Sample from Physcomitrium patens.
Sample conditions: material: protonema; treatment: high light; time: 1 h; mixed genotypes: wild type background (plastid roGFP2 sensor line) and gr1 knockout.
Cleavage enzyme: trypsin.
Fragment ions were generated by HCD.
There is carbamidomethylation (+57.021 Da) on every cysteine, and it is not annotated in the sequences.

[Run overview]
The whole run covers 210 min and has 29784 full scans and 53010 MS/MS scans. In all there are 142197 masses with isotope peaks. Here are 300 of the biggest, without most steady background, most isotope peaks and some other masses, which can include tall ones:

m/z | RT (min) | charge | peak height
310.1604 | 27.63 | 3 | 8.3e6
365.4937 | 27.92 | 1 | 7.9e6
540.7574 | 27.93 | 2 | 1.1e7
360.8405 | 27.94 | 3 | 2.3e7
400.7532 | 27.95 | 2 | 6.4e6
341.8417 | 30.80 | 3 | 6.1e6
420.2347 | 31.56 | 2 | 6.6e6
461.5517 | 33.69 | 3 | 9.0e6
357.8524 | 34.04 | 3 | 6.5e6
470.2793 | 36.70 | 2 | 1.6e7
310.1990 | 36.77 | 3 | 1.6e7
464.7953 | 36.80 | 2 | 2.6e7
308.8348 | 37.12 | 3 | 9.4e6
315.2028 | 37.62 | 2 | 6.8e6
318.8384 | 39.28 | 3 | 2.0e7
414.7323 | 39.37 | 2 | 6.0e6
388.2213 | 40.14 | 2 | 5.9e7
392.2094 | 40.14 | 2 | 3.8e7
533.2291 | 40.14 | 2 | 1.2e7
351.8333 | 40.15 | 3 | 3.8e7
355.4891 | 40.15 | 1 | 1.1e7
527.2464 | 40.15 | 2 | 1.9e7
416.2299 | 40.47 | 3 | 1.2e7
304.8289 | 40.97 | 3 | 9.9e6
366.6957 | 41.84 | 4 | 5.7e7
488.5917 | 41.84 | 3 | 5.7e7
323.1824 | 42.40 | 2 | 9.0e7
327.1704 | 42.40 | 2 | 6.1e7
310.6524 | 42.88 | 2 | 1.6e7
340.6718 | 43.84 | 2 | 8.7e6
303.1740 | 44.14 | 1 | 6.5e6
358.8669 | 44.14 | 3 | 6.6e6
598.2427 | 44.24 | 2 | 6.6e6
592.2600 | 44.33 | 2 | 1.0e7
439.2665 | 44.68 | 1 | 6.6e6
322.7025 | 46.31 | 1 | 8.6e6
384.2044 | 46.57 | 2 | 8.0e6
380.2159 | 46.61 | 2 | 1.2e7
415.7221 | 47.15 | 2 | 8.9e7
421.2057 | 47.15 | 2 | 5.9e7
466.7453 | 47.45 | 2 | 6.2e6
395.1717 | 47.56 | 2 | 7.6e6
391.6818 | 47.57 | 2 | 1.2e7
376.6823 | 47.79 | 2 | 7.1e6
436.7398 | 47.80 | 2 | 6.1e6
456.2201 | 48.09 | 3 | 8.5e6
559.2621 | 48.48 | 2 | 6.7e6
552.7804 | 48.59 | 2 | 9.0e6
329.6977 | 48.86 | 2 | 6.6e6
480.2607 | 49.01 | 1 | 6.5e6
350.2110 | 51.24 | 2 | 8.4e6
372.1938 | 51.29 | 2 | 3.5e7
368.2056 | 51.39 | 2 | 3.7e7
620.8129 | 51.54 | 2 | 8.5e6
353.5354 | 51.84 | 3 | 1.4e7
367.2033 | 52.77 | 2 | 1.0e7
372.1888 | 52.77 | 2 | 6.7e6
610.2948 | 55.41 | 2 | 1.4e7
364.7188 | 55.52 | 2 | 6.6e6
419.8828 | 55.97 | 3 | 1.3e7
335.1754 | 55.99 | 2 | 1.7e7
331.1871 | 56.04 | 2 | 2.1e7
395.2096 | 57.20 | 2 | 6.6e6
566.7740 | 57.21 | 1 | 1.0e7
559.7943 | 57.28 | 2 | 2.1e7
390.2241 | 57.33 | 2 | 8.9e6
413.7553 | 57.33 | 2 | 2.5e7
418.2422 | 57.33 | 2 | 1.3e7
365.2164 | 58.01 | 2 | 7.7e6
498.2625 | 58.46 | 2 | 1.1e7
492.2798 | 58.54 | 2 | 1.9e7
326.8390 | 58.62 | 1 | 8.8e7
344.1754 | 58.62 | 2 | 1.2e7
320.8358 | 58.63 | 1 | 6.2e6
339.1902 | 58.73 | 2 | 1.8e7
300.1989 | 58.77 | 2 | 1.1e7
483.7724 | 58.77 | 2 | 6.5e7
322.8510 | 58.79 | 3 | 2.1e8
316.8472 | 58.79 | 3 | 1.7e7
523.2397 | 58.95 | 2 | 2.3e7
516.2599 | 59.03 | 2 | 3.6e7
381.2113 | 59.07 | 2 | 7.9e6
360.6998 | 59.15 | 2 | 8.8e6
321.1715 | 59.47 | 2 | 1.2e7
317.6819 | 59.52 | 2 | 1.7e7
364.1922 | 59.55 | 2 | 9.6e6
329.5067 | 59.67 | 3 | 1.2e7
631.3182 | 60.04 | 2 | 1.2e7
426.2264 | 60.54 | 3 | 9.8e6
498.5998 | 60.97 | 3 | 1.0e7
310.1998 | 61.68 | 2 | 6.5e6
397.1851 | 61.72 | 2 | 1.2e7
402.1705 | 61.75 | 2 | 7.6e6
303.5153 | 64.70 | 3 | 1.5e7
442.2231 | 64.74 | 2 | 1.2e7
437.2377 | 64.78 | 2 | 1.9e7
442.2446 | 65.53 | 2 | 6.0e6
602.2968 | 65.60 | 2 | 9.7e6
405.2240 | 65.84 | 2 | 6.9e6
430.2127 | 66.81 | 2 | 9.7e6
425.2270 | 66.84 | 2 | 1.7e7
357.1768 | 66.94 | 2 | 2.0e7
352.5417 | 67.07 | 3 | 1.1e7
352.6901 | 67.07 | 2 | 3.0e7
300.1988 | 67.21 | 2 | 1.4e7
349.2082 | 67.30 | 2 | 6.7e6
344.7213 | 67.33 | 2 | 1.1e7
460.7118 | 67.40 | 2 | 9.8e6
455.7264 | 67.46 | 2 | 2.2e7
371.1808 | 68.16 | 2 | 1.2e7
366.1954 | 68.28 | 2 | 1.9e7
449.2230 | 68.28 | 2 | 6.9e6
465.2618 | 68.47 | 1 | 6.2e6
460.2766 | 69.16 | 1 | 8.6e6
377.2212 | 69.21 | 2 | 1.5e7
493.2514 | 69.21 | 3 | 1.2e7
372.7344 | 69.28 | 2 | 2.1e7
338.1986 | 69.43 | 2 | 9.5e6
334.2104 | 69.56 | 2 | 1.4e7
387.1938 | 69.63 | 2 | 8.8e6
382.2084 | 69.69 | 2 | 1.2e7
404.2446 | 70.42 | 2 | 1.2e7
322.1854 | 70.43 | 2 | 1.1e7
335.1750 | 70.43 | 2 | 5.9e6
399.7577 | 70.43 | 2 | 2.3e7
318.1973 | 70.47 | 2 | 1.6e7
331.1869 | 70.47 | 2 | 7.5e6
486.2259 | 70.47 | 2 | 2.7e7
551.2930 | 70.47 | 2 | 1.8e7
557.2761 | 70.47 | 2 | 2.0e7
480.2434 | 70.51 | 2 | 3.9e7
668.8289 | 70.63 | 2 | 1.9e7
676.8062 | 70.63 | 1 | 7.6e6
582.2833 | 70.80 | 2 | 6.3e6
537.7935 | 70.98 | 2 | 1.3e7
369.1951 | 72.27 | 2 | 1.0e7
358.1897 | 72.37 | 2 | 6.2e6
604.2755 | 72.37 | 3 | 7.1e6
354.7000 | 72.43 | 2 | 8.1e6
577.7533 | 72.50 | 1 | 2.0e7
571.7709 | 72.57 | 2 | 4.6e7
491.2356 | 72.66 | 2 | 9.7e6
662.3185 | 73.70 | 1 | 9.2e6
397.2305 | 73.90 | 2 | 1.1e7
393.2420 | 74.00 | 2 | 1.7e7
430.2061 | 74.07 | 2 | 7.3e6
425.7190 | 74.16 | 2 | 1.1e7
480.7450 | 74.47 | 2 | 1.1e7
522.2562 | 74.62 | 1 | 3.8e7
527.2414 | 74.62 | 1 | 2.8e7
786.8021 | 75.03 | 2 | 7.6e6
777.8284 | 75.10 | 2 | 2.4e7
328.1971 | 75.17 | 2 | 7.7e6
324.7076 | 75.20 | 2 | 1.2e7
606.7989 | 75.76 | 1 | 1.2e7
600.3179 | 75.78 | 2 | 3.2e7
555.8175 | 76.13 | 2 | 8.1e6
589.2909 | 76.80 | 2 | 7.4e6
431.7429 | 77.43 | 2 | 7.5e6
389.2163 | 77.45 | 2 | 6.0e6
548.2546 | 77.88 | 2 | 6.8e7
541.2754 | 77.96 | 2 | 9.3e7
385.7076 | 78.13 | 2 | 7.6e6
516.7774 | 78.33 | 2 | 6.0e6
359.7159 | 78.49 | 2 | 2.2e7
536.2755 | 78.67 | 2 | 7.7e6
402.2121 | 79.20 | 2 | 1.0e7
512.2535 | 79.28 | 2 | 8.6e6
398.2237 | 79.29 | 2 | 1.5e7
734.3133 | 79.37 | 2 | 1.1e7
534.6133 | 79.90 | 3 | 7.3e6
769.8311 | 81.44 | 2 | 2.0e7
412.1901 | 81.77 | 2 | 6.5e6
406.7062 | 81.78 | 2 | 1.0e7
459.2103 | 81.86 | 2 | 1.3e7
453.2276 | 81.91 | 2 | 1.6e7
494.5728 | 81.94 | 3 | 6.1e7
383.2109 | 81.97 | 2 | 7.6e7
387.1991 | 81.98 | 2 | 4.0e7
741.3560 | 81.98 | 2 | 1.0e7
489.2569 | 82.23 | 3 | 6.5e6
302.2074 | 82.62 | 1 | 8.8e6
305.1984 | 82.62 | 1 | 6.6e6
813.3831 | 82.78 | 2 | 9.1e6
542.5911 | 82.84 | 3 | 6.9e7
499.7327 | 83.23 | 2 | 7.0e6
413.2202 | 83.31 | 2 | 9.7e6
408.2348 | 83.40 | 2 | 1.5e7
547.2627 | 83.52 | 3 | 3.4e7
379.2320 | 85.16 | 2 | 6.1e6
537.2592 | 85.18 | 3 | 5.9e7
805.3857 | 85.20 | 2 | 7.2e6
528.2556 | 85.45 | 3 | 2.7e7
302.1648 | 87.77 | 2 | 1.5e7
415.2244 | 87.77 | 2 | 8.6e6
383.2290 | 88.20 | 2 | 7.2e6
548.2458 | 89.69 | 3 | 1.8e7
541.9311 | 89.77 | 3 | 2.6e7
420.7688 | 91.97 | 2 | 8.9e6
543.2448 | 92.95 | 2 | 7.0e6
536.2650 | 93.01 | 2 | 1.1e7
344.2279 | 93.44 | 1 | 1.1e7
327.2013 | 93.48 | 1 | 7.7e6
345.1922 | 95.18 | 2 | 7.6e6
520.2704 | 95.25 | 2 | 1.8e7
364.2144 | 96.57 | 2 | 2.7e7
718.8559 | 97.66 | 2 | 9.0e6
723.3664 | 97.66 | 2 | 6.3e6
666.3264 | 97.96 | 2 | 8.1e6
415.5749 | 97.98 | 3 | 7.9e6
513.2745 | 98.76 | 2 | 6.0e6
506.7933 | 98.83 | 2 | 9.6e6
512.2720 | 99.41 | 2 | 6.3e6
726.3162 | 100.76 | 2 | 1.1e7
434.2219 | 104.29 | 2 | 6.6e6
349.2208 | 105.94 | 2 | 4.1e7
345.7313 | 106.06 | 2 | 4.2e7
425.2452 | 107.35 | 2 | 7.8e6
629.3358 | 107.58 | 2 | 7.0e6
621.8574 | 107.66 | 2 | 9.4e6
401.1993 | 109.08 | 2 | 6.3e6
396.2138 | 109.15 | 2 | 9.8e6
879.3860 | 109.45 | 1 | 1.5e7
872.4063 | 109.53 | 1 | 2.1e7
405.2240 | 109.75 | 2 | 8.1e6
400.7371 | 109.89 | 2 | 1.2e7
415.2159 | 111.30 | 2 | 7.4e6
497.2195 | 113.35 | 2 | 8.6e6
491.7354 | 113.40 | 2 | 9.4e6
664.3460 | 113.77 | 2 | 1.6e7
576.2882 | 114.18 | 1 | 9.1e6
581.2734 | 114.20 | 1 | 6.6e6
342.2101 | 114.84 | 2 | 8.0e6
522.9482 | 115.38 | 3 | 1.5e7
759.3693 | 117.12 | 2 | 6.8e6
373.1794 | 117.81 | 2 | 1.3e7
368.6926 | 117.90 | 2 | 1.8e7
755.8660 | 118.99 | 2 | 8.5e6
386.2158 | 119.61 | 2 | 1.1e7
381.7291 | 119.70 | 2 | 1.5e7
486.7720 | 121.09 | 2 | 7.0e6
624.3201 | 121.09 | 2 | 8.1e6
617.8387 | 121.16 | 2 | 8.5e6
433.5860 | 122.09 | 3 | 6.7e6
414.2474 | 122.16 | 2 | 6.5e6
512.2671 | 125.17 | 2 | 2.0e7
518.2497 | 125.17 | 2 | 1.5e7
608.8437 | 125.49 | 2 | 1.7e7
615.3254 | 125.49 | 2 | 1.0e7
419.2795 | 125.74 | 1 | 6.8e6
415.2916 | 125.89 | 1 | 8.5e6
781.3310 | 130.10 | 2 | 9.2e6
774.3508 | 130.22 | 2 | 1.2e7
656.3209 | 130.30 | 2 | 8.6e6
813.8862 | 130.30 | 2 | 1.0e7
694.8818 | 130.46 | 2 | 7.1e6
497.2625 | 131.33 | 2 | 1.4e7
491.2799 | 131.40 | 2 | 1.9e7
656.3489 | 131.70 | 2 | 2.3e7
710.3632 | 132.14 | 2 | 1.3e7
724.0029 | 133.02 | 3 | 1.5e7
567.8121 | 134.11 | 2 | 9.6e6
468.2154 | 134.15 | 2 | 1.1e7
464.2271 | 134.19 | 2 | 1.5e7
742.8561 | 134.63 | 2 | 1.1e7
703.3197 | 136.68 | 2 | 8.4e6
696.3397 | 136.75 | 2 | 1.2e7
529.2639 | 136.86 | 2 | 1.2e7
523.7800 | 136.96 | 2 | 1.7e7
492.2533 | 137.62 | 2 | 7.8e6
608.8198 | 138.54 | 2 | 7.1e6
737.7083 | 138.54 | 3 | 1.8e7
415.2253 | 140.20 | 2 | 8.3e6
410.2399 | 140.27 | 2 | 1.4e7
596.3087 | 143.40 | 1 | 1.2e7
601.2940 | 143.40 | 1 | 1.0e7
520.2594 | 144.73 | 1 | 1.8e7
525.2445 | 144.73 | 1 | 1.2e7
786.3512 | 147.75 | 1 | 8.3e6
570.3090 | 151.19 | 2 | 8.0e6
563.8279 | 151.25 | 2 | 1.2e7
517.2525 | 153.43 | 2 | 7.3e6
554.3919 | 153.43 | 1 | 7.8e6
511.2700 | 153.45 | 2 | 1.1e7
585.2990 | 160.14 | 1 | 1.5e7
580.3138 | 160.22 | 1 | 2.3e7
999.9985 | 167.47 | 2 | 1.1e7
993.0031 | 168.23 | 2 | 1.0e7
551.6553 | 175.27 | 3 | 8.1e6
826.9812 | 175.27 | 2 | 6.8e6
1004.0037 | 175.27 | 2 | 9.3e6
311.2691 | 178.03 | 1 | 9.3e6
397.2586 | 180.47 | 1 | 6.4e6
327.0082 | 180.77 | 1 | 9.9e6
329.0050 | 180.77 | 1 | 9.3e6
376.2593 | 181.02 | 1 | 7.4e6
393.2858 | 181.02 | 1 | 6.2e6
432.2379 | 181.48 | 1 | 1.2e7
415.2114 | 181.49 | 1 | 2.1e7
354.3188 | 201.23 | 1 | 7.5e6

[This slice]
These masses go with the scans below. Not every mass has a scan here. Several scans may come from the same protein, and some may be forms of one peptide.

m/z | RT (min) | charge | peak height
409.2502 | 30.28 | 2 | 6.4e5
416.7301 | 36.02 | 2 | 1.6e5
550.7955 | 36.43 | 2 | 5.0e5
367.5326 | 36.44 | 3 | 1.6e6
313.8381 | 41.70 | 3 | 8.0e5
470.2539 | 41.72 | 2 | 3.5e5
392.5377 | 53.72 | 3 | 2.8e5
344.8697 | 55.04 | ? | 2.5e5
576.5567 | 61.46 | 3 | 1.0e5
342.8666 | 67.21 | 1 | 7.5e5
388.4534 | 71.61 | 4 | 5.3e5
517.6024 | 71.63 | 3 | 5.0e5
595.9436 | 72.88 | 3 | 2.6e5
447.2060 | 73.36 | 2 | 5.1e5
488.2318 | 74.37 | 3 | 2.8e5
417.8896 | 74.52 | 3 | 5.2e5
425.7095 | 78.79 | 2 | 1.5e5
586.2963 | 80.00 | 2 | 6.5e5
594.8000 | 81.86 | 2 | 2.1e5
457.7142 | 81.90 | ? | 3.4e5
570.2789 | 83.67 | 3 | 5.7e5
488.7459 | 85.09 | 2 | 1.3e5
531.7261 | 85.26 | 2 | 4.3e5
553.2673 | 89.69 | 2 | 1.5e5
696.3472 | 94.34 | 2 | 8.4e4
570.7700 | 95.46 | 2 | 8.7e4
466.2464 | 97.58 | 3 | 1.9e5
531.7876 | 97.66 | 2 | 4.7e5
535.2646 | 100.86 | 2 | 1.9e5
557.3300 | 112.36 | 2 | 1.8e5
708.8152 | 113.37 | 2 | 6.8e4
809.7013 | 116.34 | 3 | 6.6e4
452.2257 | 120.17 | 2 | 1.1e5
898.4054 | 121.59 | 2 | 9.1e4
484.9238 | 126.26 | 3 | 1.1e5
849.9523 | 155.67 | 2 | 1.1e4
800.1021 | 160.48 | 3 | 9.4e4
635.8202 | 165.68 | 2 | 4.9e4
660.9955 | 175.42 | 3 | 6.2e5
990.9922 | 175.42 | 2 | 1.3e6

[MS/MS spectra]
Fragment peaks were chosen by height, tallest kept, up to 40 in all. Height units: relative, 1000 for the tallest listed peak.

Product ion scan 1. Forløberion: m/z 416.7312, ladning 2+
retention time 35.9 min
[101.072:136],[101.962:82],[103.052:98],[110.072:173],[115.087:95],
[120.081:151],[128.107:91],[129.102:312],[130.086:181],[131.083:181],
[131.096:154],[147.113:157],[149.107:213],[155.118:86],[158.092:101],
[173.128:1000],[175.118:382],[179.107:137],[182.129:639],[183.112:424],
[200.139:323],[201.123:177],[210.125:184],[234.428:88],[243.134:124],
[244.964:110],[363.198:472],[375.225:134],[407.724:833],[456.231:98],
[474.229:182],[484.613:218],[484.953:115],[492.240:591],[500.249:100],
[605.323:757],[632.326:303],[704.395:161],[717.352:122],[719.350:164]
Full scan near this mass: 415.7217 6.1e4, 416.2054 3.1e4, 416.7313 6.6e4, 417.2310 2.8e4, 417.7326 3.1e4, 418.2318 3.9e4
Interpreted peaks: {"101.072": "a1", "158.092": "y1-NH3", "175.118": "y1", "200.139": "a2", "210.125": "b2-H2O", "243.134": "internal LE", "363.198": "y3", "407.724": "precursor-H2O++", "474.229": "y4-H2O", "492.240": "y4", "605.323": "y5", "704.395": "y6"}
Hits: {"QVLETSR": 0.95}

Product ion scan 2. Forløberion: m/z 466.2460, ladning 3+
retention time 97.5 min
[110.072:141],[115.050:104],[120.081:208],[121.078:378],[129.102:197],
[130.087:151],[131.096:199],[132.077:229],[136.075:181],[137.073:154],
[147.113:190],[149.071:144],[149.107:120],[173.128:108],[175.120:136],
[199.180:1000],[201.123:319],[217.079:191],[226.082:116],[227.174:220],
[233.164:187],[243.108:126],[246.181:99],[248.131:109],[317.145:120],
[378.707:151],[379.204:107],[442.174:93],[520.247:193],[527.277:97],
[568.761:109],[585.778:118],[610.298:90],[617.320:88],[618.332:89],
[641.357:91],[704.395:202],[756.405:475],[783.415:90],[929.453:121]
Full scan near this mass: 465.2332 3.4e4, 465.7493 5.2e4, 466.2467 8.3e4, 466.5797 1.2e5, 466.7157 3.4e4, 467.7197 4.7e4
Interpreted peaks: {"110.072": "imm. H", "120.081": "imm. F", "129.102": "y1-H2O", "130.087": "y1-NH3", "147.113": "y1", "199.180": "a2", "227.174": "b2", "243.108": "internal NQ", "246.181": "y2", "248.131": "y4-NH3++", "378.707": "y6++", "520.247": "y9-NH3++", "585.778": "y10++", "610.298": "internal PFHEV", "756.405": "y6"}
Hits: {"LLNQGDPFHEVK": 0.90}

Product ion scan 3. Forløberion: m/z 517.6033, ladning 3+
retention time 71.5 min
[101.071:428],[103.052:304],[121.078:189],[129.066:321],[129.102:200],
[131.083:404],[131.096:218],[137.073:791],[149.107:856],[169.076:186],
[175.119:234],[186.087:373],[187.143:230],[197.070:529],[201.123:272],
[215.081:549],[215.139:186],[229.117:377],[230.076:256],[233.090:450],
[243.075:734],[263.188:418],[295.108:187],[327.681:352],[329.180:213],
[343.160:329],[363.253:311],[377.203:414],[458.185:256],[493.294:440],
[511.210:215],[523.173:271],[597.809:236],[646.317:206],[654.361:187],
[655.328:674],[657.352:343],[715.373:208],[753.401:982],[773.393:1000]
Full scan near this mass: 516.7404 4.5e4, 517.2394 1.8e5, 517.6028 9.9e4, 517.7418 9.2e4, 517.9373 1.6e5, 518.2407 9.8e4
Interpreted peaks: {"101.071": "a2", "129.066": "b2", "175.119": "y1", "230.076": "internal DGG", "343.160": "internal LDGG", "377.203": "y6++", "597.809": "y11++", "646.317": "y12-H2O++", "655.328": "y12++", "753.401": "y6"}
Hits: {"GALDGGLDVPHSEKR": 0.90}

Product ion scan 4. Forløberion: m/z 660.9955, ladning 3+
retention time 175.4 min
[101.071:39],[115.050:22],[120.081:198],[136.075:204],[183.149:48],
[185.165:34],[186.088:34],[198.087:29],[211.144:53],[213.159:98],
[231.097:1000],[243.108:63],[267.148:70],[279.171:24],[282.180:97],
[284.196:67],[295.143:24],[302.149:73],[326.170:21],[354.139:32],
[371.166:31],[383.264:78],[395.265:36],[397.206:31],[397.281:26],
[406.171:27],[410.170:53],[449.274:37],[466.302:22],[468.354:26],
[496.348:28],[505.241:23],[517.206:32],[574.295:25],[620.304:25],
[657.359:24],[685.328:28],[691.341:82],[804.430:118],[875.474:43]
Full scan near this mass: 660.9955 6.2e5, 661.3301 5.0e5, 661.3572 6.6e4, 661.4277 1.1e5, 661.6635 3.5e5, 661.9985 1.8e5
Interpreted peaks: {"101.071": "imm. Q", "115.050": "internal GG", "120.081": "imm. F", "136.075": "imm. Y", "183.149": "internal PL-CO", "186.088": "internal QG", "211.144": "internal PL", "231.097": "y2", "243.108": "internal QGG", "267.148": "a2", "282.180": "internal PLA", "295.143": "b2", "326.170": "internal DPL", "371.166": "internal QGGQ", "395.265": "internal PLAL", "397.206": "internal DPLA", "406.171": "internal GGQY", "410.170": "b3", "466.302": "internal PLALA", "620.304": "b5", "691.341": "b6", "804.430": "b7", "875.474": "b8"}
Hits: {"FFDPLALAGSVQGGQYVPD": 0.90}

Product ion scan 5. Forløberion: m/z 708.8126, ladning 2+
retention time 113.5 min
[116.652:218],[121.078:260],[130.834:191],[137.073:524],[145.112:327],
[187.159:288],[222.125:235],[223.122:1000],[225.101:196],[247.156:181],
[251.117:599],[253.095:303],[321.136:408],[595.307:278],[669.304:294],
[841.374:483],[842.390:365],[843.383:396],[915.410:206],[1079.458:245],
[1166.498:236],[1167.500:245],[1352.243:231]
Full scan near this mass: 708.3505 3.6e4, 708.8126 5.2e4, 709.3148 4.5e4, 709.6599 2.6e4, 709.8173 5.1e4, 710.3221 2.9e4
Interpreted peaks: nothing assigned
Hits: unassigned

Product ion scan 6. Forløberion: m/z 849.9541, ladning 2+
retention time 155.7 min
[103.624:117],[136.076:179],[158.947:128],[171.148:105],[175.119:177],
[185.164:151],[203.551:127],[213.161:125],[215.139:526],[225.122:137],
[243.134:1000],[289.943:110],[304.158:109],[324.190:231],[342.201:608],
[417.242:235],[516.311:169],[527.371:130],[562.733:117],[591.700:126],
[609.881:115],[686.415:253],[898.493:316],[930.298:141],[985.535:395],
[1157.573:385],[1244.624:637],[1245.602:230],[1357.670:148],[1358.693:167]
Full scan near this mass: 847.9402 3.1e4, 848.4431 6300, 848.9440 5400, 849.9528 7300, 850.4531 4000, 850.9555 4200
Interpreted peaks: {"175.119": "y1", "215.139": "a2", "225.122": "b2-H2O", "243.134": "b2", "324.190": "b3-H2O", "342.201": "b3", "417.242": "y3", "516.311": "y4", "686.415": "y6", "898.493": "y8", "985.535": "y9", "1157.573": "y11", "1244.624": "y12", "1357.670": "y13"}
Hits: {"ELVLSGDSPDGLVELR": 0.99}

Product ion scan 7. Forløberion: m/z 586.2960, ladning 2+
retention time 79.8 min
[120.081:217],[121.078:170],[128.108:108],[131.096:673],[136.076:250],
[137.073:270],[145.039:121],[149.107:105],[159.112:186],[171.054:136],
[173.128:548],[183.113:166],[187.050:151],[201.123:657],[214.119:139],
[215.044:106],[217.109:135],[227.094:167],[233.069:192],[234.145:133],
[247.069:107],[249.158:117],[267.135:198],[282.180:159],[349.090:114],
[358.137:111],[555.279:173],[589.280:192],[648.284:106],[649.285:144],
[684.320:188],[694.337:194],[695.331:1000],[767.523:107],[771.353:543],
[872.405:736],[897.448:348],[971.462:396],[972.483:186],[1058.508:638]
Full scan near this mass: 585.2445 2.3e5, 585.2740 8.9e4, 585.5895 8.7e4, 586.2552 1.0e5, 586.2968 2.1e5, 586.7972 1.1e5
Interpreted peaks: {"120.081": "imm. F", "173.128": "a2", "183.113": "b2-H2O", "201.123": "b2", "234.145": "y2", "282.180": "b3-H2O", "555.279": "y5", "684.320": "y6", "771.353": "y7", "872.405": "y8", "971.462": "y9", "1058.508": "y10"}
Hits: {"ISVTSESSFSK": 0.99}

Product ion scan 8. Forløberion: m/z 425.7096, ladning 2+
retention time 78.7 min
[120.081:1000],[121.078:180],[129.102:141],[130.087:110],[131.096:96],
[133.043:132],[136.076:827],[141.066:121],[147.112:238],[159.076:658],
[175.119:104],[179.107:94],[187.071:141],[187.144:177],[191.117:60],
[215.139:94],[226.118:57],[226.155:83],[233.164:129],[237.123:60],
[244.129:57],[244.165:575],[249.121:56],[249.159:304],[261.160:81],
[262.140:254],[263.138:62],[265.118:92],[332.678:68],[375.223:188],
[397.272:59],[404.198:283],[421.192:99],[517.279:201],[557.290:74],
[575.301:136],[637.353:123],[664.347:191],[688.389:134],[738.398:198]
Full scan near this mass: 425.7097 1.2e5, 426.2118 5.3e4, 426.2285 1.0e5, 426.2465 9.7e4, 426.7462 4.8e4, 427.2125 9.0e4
Interpreted peaks: {"120.081": "imm. F", "129.102": "y1-H2O", "130.087": "y1-NH3", "133.043": "imm. C(cam)", "147.112": "y1", "159.076": "a2", "187.071": "b2", "226.155": "y2-H2O", "233.164": "internal FI-CO", "244.165": "y2", "261.160": "internal FI", "332.678": "y5++", "404.198": "y3", "421.192": "internal FIC", "517.279": "y4", "664.347": "y5"}
Hits: {"DAFICPK": 0.99}

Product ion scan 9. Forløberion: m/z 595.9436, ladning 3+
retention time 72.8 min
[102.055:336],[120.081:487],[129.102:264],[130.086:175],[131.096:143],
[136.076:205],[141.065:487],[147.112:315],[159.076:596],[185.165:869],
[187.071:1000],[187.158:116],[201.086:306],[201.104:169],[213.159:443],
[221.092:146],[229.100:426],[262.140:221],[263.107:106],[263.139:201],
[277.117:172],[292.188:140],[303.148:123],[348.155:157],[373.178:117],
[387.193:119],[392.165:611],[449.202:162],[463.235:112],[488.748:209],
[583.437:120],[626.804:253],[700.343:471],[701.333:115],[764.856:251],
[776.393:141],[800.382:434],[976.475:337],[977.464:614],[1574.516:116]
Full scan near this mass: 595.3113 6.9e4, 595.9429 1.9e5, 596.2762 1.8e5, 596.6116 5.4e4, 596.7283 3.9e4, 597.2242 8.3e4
Interpreted peaks: {"102.055": "imm. E", "120.081": "imm. F", "129.102": "y1-H2O", "130.086": "y1-NH3", "147.112": "y1", "159.076": "a2", "187.071": "b2", "348.155": "internal AEF", "387.193": "y3-H2O", "488.748": "y8++", "626.804": "y10++", "700.343": "y11++", "764.856": "y12++", "800.382": "y13++", "976.475": "y8"}
Hits: {"GEAEFFEAEKDKEEK": 0.90}

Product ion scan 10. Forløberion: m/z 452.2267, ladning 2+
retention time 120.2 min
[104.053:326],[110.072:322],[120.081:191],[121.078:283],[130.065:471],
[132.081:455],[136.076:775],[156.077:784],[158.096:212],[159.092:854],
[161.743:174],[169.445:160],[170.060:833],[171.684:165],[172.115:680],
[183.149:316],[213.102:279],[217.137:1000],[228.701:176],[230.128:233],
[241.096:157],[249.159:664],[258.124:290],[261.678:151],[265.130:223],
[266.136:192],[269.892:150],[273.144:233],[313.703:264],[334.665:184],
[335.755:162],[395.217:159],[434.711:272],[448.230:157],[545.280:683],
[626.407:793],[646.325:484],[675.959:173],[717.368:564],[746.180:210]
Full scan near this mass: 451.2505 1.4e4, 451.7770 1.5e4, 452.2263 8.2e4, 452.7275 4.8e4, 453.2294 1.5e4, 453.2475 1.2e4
Interpreted peaks: {"159.092": "imm. W", "230.128": "a2", "258.124": "b2", "273.144": "y4++", "448.230": "y3", "545.280": "y4", "646.325": "y5", "717.368": "y6"}
Hits: {"WATPWSR": 0.98}

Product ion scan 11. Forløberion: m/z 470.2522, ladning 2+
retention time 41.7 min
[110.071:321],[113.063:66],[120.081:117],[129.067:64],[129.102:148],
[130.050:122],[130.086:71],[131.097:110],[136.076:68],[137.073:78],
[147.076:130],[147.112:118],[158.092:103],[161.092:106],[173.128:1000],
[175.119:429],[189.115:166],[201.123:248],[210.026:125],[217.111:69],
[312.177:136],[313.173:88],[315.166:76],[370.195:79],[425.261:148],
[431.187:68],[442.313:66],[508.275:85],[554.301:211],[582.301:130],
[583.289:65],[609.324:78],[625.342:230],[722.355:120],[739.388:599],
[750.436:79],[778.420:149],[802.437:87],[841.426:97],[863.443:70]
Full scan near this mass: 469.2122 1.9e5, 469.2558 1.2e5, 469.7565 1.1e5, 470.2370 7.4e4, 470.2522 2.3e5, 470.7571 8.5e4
Interpreted peaks: {"110.071": "imm. H", "158.092": "y1-NH3", "173.128": "a2", "175.119": "y1", "201.123": "b2", "312.177": "y2", "313.173": "y5++", "315.166": "b3", "370.195": "y6++", "425.261": "y3", "554.301": "y4", "625.342": "y5", "722.355": "y6-NH3", "739.388": "y6"}
Hits: {"SLNAEIHR": 0.99}

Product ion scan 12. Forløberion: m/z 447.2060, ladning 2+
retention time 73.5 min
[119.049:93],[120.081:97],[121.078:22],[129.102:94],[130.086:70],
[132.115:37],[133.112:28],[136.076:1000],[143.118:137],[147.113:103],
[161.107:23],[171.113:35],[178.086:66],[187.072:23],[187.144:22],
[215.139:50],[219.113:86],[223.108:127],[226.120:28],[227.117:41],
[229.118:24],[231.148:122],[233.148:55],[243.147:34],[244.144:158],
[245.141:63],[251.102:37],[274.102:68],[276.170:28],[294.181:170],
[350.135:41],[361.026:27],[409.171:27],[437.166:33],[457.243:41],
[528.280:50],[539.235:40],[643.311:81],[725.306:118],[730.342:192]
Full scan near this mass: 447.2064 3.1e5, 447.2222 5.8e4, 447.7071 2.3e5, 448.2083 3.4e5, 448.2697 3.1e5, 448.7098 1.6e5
Interpreted peaks: {"120.081": "imm. F", "129.102": "y1-H2O", "130.086": "y1-NH3", "136.076": "imm. Y", "147.113": "y1", "187.072": "internal DA", "223.108": "a2", "251.102": "b2", "274.102": "internal SDA", "276.170": "y2-H2O", "294.181": "y2", "350.135": "internal DAY", "409.171": "a4", "437.166": "b4", "457.243": "y3", "528.280": "y4", "643.311": "y5", "730.342": "y6"}
Hits: {"YSDAYFK": 0.99}

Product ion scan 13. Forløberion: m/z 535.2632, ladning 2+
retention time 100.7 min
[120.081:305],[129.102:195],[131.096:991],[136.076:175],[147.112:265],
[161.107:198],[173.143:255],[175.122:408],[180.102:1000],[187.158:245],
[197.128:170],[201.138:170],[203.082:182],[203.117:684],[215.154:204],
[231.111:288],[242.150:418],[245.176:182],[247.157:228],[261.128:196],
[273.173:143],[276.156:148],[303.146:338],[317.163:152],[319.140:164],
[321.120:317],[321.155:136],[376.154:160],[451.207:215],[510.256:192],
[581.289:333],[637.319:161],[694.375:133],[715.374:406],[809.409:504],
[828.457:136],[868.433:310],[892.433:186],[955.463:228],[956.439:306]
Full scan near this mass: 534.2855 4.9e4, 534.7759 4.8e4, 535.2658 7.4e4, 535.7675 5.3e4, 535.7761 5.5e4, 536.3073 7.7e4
Interpreted peaks: {"120.081": "imm. F", "129.102": "y1-H2O", "147.112": "y1", "197.128": "b2-CH4SO", "261.128": "b2", "276.156": "y2", "376.154": "b3", "510.256": "y4", "581.289": "y5", "694.375": "y6", "809.409": "y7", "956.439": "y8"}
Hits: {"IM(ox)DIASFEK": 0.99}

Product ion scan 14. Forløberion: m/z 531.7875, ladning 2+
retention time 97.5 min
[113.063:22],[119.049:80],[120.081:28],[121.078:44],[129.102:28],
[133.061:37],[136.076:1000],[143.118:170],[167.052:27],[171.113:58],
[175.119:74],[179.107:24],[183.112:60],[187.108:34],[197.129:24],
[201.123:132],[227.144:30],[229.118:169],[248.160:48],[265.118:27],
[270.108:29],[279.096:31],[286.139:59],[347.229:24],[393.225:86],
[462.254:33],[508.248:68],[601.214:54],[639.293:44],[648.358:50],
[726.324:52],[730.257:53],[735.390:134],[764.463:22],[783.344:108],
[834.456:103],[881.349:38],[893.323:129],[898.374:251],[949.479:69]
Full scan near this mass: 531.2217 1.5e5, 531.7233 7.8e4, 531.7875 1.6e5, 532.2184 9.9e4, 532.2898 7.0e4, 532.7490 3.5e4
Interpreted peaks: {"129.102": "y1-H2O", "201.123": "a2", "229.118": "b2", "248.160": "y2", "347.229": "y3", "462.254": "y4", "648.358": "y6", "735.390": "y7", "834.456": "y8", "949.479": "y9"}
Hits: {"LDVSSVDVTK": 0.99}

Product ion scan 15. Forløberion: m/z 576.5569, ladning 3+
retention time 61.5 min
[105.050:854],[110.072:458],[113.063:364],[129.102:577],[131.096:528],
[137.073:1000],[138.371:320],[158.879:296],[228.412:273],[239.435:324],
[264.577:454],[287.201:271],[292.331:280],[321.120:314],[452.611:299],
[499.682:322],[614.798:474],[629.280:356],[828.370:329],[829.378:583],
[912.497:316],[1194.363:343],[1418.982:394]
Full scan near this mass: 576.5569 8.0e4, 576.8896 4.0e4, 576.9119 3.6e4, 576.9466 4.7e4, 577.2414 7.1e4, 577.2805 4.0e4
Interpreted peaks: nothing assigned
Hits: not identified

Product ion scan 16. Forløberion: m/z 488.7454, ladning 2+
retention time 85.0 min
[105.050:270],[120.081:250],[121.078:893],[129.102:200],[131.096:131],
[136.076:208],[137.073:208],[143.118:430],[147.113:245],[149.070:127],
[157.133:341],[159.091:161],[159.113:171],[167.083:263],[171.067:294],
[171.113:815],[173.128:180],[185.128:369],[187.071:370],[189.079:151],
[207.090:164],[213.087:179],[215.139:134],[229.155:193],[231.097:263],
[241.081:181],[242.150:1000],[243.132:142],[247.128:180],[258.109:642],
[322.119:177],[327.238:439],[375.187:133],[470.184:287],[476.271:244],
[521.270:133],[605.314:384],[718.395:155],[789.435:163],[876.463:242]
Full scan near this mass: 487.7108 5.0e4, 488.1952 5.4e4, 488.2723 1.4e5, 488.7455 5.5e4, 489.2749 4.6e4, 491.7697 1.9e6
Interpreted peaks: {"129.102": "y1-H2O", "147.113": "y1", "231.097": "a2", "241.081": "b2-H2O", "476.271": "y4", "605.314": "y5", "718.395": "y6"}
Hits: {"EELEDLTK": 0.50, "EELEELSK": 0.35}

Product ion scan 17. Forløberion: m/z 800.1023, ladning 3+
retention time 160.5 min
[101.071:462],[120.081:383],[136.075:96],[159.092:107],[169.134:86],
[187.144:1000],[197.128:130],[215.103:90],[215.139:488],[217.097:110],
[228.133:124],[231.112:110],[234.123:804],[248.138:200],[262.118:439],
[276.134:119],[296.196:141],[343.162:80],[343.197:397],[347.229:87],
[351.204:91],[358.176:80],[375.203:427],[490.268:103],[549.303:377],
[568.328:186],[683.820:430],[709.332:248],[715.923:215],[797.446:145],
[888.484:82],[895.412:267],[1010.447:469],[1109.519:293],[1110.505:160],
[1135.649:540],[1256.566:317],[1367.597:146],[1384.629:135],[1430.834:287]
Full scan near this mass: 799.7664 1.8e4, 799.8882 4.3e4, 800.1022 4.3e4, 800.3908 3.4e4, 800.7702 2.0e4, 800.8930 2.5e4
Interpreted peaks: {"101.071": "imm. Q", "120.081": "imm. F", "136.075": "imm. Y", "215.139": "y4-NH3++", "234.123": "a2", "262.118": "b2", "296.196": "internal PVV", "343.162": "internal DVQ", "347.229": "y3", "358.176": "b3-NH3", "375.203": "b3", "568.328": "y11++", "715.923": "y14++", "1135.649": "y11", "1430.834": "y14"}
Hits: {"NFLSDVQYPVVPGHEIVGVVTK isolated at M+1": 0.90}

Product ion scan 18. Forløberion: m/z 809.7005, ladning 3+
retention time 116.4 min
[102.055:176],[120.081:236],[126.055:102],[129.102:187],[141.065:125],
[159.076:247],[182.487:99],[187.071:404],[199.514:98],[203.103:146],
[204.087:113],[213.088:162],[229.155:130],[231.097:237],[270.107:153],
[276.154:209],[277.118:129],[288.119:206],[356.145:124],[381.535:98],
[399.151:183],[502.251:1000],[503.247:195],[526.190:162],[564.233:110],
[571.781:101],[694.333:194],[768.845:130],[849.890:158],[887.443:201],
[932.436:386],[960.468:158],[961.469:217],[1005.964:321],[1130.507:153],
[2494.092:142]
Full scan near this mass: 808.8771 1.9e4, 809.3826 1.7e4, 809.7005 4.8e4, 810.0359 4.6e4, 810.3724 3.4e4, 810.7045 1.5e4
Interpreted peaks: {"102.055": "imm. E", "120.081": "imm. F", "129.102": "y1-H2O", "159.076": "a2", "187.071": "b2", "203.103": "y3++", "213.088": "internal ET-H2O", "231.097": "internal ET", "270.107": "b3-H2O", "276.154": "y2", "277.118": "internal EF", "288.119": "b3", "356.145": "internal PEE", "399.151": "b4-H2O", "502.251": "y4", "564.233": "b5", "694.333": "y12++", "849.890": "y15-H2O++", "887.443": "y8", "932.436": "y16++", "1005.964": "y17++"}
Hits: {"GETEFFEAEKENEGNTLPEEK": 0.90}

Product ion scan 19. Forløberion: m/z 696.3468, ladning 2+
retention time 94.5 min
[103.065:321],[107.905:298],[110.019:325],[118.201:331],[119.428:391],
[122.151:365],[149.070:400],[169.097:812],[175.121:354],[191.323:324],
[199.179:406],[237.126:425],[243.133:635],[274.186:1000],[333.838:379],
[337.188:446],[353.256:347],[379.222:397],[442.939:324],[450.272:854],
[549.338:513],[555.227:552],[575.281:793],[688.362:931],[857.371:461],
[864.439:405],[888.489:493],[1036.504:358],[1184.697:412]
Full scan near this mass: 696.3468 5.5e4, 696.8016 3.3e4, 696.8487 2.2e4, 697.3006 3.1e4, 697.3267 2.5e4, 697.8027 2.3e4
Interpreted peaks: {"175.121": "y1", "243.133": "b2", "274.186": "y2", "575.281": "y5", "688.362": "y6", "888.489": "y8"}
Hits: {"IENM(ox)TVLGEDVR": 0.99}

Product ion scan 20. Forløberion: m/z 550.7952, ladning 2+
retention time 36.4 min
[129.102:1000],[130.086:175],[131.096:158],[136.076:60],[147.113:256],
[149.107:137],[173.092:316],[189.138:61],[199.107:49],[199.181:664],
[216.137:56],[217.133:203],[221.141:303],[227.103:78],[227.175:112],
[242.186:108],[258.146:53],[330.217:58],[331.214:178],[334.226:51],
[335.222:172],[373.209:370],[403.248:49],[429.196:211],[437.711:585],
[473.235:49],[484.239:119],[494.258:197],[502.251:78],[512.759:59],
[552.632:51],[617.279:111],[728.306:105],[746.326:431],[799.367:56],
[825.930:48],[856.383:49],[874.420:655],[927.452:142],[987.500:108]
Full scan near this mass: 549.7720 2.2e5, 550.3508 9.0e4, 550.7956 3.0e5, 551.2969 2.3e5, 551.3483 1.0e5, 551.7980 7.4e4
Interpreted peaks: {"129.102": "y1-H2O", "130.086": "y1-NH3", "147.113": "y1", "199.107": "internal EP-CO", "199.181": "a2", "227.103": "internal EP", "227.175": "b2", "242.186": "internal LK", "258.146": "y2-H2O", "373.209": "y3", "429.196": "y7-NH3++", "437.711": "y7++", "484.239": "y4-H2O", "494.258": "y8++", "502.251": "y4", "617.279": "y5", "728.306": "y6-H2O", "746.326": "y6", "874.420": "y7", "987.500": "y8"}
Hits: {"LLKEDEPEK": 0.99}

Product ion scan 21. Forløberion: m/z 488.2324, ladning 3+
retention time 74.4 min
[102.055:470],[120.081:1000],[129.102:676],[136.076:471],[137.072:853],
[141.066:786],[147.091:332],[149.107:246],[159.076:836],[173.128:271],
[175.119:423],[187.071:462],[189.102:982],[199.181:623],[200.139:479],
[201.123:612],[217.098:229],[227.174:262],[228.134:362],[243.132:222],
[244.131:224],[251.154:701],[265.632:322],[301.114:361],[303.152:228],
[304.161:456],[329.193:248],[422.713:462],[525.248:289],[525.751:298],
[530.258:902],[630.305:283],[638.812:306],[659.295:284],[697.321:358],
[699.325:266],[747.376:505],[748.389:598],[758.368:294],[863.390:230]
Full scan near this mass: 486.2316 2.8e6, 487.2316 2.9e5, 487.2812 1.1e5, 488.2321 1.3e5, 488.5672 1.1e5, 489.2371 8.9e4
Interpreted peaks: {"102.055": "imm. E", "120.081": "imm. F", "159.076": "a2", "175.119": "y1", "187.071": "b2", "265.632": "y4++", "301.114": "b3", "304.161": "y2", "525.248": "y8++", "525.751": "y8++ M+1", "530.258": "y4", "638.812": "y10++", "659.295": "y5"}
Hits: {"GENLFDKEPEER": 0.99}

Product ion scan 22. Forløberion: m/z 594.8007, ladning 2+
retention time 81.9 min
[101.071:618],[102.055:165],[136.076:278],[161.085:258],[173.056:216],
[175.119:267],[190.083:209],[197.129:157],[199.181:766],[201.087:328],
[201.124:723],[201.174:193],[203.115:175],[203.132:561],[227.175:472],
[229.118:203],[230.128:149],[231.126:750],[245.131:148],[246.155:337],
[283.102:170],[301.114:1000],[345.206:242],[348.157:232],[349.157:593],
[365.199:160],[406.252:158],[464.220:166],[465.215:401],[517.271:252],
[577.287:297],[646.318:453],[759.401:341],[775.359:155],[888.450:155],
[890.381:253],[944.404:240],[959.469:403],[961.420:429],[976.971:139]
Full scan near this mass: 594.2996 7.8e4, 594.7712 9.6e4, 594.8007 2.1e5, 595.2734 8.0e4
Interpreted peaks: {"102.055": "a1", "175.119": "y1", "201.124": "a2", "229.118": "b2", "517.271": "y4", "646.318": "y5", "759.401": "y6", "888.450": "y7", "959.469": "y8"}
Hits: {"EVAELEENVR isolated at M+1": 0.99}

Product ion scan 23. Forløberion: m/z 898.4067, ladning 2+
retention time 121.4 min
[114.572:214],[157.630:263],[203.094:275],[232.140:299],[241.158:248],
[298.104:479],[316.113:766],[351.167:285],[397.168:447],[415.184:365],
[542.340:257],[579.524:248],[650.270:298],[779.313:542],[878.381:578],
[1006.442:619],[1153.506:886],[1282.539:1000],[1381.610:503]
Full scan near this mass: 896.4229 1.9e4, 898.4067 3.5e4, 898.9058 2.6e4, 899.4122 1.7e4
Interpreted peaks: {"232.140": "y2", "298.104": "b3-H2O", "316.113": "b3", "397.168": "b4-H2O", "415.184": "b4", "650.270": "y6", "779.313": "y7", "878.381": "y8", "1006.442": "y9", "1153.506": "y10", "1282.539": "y11", "1381.610": "y12"}
Hits: {"EGEVVEFQVESSEDGR": 0.99}

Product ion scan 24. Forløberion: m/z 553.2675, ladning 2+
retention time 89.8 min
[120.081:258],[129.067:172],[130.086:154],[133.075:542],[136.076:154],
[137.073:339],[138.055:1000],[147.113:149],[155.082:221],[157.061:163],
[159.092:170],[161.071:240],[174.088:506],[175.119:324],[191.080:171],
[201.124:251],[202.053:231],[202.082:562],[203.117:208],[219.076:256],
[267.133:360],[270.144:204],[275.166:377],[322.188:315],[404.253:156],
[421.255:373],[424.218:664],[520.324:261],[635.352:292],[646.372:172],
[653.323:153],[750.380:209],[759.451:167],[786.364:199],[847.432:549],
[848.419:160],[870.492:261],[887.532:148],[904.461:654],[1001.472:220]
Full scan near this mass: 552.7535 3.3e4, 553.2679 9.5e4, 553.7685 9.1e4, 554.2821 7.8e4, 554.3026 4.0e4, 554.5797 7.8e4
Interpreted peaks: {"120.081": "imm. F", "155.082": "internal GP", "174.088": "a2", "175.119": "y1", "202.082": "b2", "322.188": "y2", "421.255": "y3", "424.218": "y7++", "520.324": "y4", "635.352": "y5", "750.380": "y6", "847.432": "y7", "904.461": "y8"}
Hits: {"NSGPDDVVFR": 0.99}

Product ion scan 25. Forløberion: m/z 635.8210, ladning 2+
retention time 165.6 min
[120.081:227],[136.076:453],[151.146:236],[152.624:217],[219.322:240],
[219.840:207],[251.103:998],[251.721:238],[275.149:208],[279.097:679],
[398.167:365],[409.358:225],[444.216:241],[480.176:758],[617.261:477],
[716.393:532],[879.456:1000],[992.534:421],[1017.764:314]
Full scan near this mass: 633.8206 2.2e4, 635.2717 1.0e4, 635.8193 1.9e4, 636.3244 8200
Interpreted peaks: {"136.076": "imm. Y", "251.103": "a2", "279.097": "b2", "716.393": "y6", "879.456": "y7", "992.534": "y8"}
Hits: {"DYLYEELLGR": 0.90}

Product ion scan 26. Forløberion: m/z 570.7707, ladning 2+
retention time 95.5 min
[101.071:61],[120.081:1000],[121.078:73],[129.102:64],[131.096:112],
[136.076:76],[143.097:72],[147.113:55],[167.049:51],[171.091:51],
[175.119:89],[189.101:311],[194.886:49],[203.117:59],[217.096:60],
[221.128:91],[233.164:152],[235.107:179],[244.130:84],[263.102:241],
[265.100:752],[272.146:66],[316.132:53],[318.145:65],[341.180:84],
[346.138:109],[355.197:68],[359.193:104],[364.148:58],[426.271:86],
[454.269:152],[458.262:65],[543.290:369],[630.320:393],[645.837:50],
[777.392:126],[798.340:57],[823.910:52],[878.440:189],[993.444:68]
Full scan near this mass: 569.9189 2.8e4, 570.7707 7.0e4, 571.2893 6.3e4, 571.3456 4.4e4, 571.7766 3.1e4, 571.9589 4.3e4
Interpreted peaks: {"120.081": "imm. F", "175.119": "y1", "235.107": "a2", "263.102": "b2", "272.146": "y5++", "346.138": "b3-H2O", "364.148": "b3", "543.290": "y5", "630.320": "y6", "777.392": "y7", "878.440": "y8"}
Hits: {"FDTFSPAAER": 0.99}

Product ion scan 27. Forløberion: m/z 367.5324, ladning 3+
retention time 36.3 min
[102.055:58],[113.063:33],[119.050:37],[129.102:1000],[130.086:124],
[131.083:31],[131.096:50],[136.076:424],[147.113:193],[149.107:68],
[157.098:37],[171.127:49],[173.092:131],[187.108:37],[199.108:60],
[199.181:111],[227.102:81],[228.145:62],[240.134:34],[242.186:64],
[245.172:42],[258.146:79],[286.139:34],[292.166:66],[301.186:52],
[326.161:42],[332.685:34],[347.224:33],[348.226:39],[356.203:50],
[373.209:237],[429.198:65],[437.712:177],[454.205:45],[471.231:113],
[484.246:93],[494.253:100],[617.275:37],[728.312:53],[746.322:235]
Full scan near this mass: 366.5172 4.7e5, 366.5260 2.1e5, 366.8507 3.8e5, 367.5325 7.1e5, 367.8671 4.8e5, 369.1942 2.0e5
The same neutral mass as scan 20, in a different charge state and at about the same time. The peaks in common include scan 20's y1, y3, y5, y6, y7++ and y8++.
Interpreted peaks: {"102.055": "imm. E", "129.102": "y1-H2O", "130.086": "y1-NH3", "147.113": "y1", "187.108": "y3++", "199.181": "a2", "258.146": "y2-H2O", "373.209": "y3", "429.198": "y7-NH3++", "437.712": "y7++", "484.246": "y4-H2O", "494.253": "y8++", "617.275": "y5", "728.312": "y6-H2O", "746.322": "y6"}
Hits: {"LLKEDEPEK": 0.99}

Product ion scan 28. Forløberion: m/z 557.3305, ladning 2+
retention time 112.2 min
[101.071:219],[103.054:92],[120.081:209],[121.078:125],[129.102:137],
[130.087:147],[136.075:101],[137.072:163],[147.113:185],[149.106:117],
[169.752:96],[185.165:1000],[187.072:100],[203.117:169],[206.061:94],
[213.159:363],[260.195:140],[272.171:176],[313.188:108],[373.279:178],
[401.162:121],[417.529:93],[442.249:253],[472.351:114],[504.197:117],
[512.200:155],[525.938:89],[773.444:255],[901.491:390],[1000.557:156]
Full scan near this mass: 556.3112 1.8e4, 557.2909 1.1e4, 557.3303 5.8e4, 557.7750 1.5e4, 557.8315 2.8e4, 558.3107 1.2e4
Interpreted peaks: {"101.071": "imm. Q", "129.102": "y1-H2O", "130.087": "y1-NH3", "147.113": "y1", "185.165": "a2", "187.072": "internal DA", "213.159": "b2", "260.195": "y2", "373.279": "y3", "401.162": "internal DDAV", "442.249": "y8-H2O++", "472.351": "y4", "773.444": "y7", "901.491": "y8", "1000.557": "y9"}
Hits: {"LVQDDAVLLK": 0.99}

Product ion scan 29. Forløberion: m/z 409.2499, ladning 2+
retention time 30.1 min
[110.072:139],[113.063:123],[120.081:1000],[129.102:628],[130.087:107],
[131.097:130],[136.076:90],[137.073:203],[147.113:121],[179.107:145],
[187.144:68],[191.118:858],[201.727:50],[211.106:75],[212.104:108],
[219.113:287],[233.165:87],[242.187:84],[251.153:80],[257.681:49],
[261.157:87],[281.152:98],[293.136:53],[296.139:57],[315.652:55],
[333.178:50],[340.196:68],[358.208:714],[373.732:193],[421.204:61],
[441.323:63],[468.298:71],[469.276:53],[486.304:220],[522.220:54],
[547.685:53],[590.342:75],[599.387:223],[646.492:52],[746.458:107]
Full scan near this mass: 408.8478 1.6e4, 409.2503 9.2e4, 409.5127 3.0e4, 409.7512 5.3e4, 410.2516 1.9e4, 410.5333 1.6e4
Interpreted peaks: {"120.081": "imm. F", "129.102": "y1-H2O", "130.087": "y1-NH3", "147.113": "y1", "191.118": "a2", "212.104": "internal PN", "219.113": "b2", "242.187": "internal IK", "261.157": "y2", "340.196": "y3-H2O", "358.208": "y3", "373.732": "y6++", "469.276": "y4-NH3", "486.304": "y4", "599.387": "y5", "746.458": "y6"}
Hits: {"AFIKPNK": 0.99}

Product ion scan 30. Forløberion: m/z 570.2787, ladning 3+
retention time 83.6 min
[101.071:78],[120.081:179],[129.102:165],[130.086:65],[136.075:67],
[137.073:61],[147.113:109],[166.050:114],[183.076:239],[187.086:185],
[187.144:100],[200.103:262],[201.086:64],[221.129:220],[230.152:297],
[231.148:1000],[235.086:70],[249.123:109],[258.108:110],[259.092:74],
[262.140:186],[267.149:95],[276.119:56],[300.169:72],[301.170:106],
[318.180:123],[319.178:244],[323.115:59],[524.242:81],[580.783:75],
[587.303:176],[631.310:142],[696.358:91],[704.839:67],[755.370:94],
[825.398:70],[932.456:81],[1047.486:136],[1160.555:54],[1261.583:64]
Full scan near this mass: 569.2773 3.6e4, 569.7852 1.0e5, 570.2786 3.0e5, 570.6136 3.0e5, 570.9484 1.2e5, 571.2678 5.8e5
Interpreted peaks: {"101.071": "imm. Q", "120.081": "imm. F", "129.102": "y1-H2O", "130.086": "y1-NH3", "147.113": "y1", "183.076": "b2-NH3", "187.086": "y3-H2O++", "200.103": "b2", "262.140": "y2", "524.242": "y9++", "580.783": "y10++", "587.303": "y5", "631.310": "y11++", "704.839": "y12++", "755.370": "y13++", "932.456": "y8", "1047.486": "y9", "1160.555": "y10"}
Hits: {"AQTFTIDCGKPVEDK": 0.99}

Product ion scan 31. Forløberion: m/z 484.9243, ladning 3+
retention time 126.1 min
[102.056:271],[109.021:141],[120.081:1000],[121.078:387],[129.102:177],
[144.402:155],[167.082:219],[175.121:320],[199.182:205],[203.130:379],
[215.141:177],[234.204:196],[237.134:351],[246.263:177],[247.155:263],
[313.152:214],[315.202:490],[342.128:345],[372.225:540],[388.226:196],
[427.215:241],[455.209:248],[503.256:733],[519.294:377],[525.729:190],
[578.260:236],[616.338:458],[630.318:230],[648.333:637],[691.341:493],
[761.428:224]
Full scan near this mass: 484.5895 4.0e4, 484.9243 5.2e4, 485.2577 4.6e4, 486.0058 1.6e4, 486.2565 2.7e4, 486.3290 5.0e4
Interpreted peaks: {"102.056": "imm. E", "120.081": "imm. F", "129.102": "y1-H2O", "237.134": "b2", "315.202": "y3", "342.128": "internal PED", "372.225": "y4", "519.294": "y5", "578.260": "b5", "630.318": "y6-H2O", "648.333": "y6", "691.341": "b6", "761.428": "y7"}
Hits: {"VHPEDIIEFGPAK isolated at M+1": 0.99}

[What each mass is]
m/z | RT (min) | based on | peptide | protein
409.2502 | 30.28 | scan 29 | AFIKPNK | Large ribosomal subunit protein uL18 C-terminal eukaryotes domain-containing protein (A9TXS7)
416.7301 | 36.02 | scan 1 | QVLETSR | Porphobilinogen deaminase, chloroplastic (A0A2K1KK12)
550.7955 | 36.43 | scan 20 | LLKEDEPEK | Large ribosomal subunit protein uL18 C-terminal eukaryotes domain-containing protein (A9TXS7)
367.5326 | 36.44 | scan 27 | LLKEDEPEK | Large ribosomal subunit protein uL18 C-terminal eukaryotes domain-containing protein (A9TXS7)
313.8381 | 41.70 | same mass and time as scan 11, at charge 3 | SLNAEIHR | Large ribosomal subunit protein uL18 C-terminal eukaryotes domain-containing protein (A9TXS7)
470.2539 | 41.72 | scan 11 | SLNAEIHR | Large ribosomal subunit protein uL18 C-terminal eukaryotes domain-containing protein (A9TXS7)
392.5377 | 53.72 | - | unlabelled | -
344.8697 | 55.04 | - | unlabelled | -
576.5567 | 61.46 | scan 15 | unlabelled | -
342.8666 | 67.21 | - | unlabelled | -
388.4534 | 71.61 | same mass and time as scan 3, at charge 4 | GALDGGLDVPHSEKR | Large ribosomal subunit protein uL18 C-terminal eukaryotes domain-containing protein (A9TXS7)
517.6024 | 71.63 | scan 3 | GALDGGLDVPHSEKR | Large ribosomal subunit protein uL18 C-terminal eukaryotes domain-containing protein (A9TXS7)
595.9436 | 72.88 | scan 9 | GEAEFFEAEKDKEEK | a variant or close relative of 60S ribosomal protein L6 (A9RUW5)
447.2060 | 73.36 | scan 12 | YSDAYFK | a variant or close relative of 60S ribosomal protein L6 (A9RUW5)
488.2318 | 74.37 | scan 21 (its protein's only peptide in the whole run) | GENLFDKEPEER | ABC transporter domain-containing protein (A9SDL5) (rests on one peptide)
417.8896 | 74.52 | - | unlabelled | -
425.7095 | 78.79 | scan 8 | DAFICPK | Porphobilinogen deaminase, chloroplastic (A0A2K1KK12)
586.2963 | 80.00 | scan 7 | ISVTSESSFSK | Large ribosomal subunit protein eL22 (A0A2K1JSX2)
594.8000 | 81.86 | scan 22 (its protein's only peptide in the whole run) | EVAELEENVR isolated at M+1 | Water stress and hypersensitive response domain-containing protein (A9S5H6) (rests on one peptide)
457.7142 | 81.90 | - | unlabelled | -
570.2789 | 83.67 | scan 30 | AQTFTIDCGKPVEDK | Large ribosomal subunit protein eL22 (A0A2K1JSX2)
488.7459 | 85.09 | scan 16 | EELEDLTK (uncertain) | TOC108, if the peptide is right
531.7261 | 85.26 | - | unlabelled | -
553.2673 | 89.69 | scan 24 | NSGPDDVVFR | Enoyl reductase (ER) domain-containing protein (A9SJC9)
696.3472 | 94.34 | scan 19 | IENM(ox)TVLGEDVR | mannose-1-phosphate guanylyltransferase (A9SSX9)
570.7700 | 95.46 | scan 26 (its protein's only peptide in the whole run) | FDTFSPAAER | Zeaxanthin epoxidase, chloroplastic (A0A2K1JQJ3) (rests on one peptide)
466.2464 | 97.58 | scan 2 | LLNQGDPFHEVK | GBF-interacting protein 1 N-terminal domain-containing protein (A0A2K1K2L4)
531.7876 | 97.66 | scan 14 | LDVSSVDVTK | 60S ribosomal protein L6 (A9RUW5)
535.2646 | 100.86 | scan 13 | IM(ox)DIASFEK | Large ribosomal subunit protein eL22 (A0A2K1JSX2)
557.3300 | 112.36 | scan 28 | LVQDDAVLLK | Malic enzyme (A9TV50)
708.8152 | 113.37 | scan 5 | unlabelled | -
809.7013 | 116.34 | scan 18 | GETEFFEAEKENEGNTLPEEK | 60S ribosomal protein L6 (A9RUW5)
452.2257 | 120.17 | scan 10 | WATPWSR | Chlorophyll a-b binding protein, chloroplastic (A0A2K1LAV5)
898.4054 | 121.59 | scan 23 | EGEVVEFQVESSEDGR | Uncharacterized protein (A0A2K1KGT1)
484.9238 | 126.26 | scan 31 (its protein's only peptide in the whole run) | VHPEDIIEFGPAK isolated at M+1 | Zeaxanthin epoxidase, chloroplastic (A0A2K1JQJ3) (rests on one peptide)
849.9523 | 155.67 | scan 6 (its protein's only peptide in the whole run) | ELVLSGDSPDGLVELR | VWFA domain-containing protein (A9RSX3) (rests on one peptide)
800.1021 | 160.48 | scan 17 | NFLSDVQYPVVPGHEIVGVVTK isolated at M+1 | Enoyl reductase (ER) domain-containing protein (A9SJC9)
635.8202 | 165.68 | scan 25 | DYLYEELLGR | Eukaryotic translation initiation factor 2 subunit beta (A9TZG8)
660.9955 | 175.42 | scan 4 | FFDPLALAGSVQGGQYVPD | Chlorophyll a-b binding protein, chloroplastic (A0A2K1LAV5)
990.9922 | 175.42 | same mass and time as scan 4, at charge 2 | FFDPLALAGSVQGGQYVPD | Chlorophyll a-b binding protein, chloroplastic (A0A2K1LAV5)

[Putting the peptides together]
- Scans 1 and 8: 2 peptides of Porphobilinogen deaminase, chloroplastic (LOC112282646, A0A2K1KK12). These scans cover residues 197-203 and 361-367 of its 398 residues.
- Scans 3, 11, 20, 27 and 29: 4 peptides of Large ribosomal subunit protein uL18 C-terminal eukaryotes domain-containing protein (LOC112288928, A9TXS7). These scans cover residues 2-8, 164-178, 188-195 and 209-217 of its 293 residues.
- Scans 4 and 10: 2 peptides of Chlorophyll a-b binding protein, chloroplastic (LOC112288524, A0A2K1LAV5). These scans cover residues 180-186 and 205-223 of its 264 residues.
- Scans 7, 13 and 30: 3 peptides of Large ribosomal subunit protein eL22 (LOC112288714, A0A2K1JSX2). These scans cover residues 21-44 and 72-82 of its 130 residues.
- Scans 9, 12, 14 and 18: 4 peptides of 60S ribosomal protein L6 (LOC112279213, A9RUW5) or of its close relatives.
- Scans 17 and 24: 2 peptides of Enoyl reductase (ER) domain-containing protein (LOC112275486, A9SJC9). These scans cover residues 30-39 and 55-76 of its 356 residues.
- Scans 26 and 31: 2 peptides of Zeaxanthin epoxidase, chloroplastic (LOC112289573, A0A2K1JQJ3). These scans cover residues 189-198 and 644-656 of its 685 residues.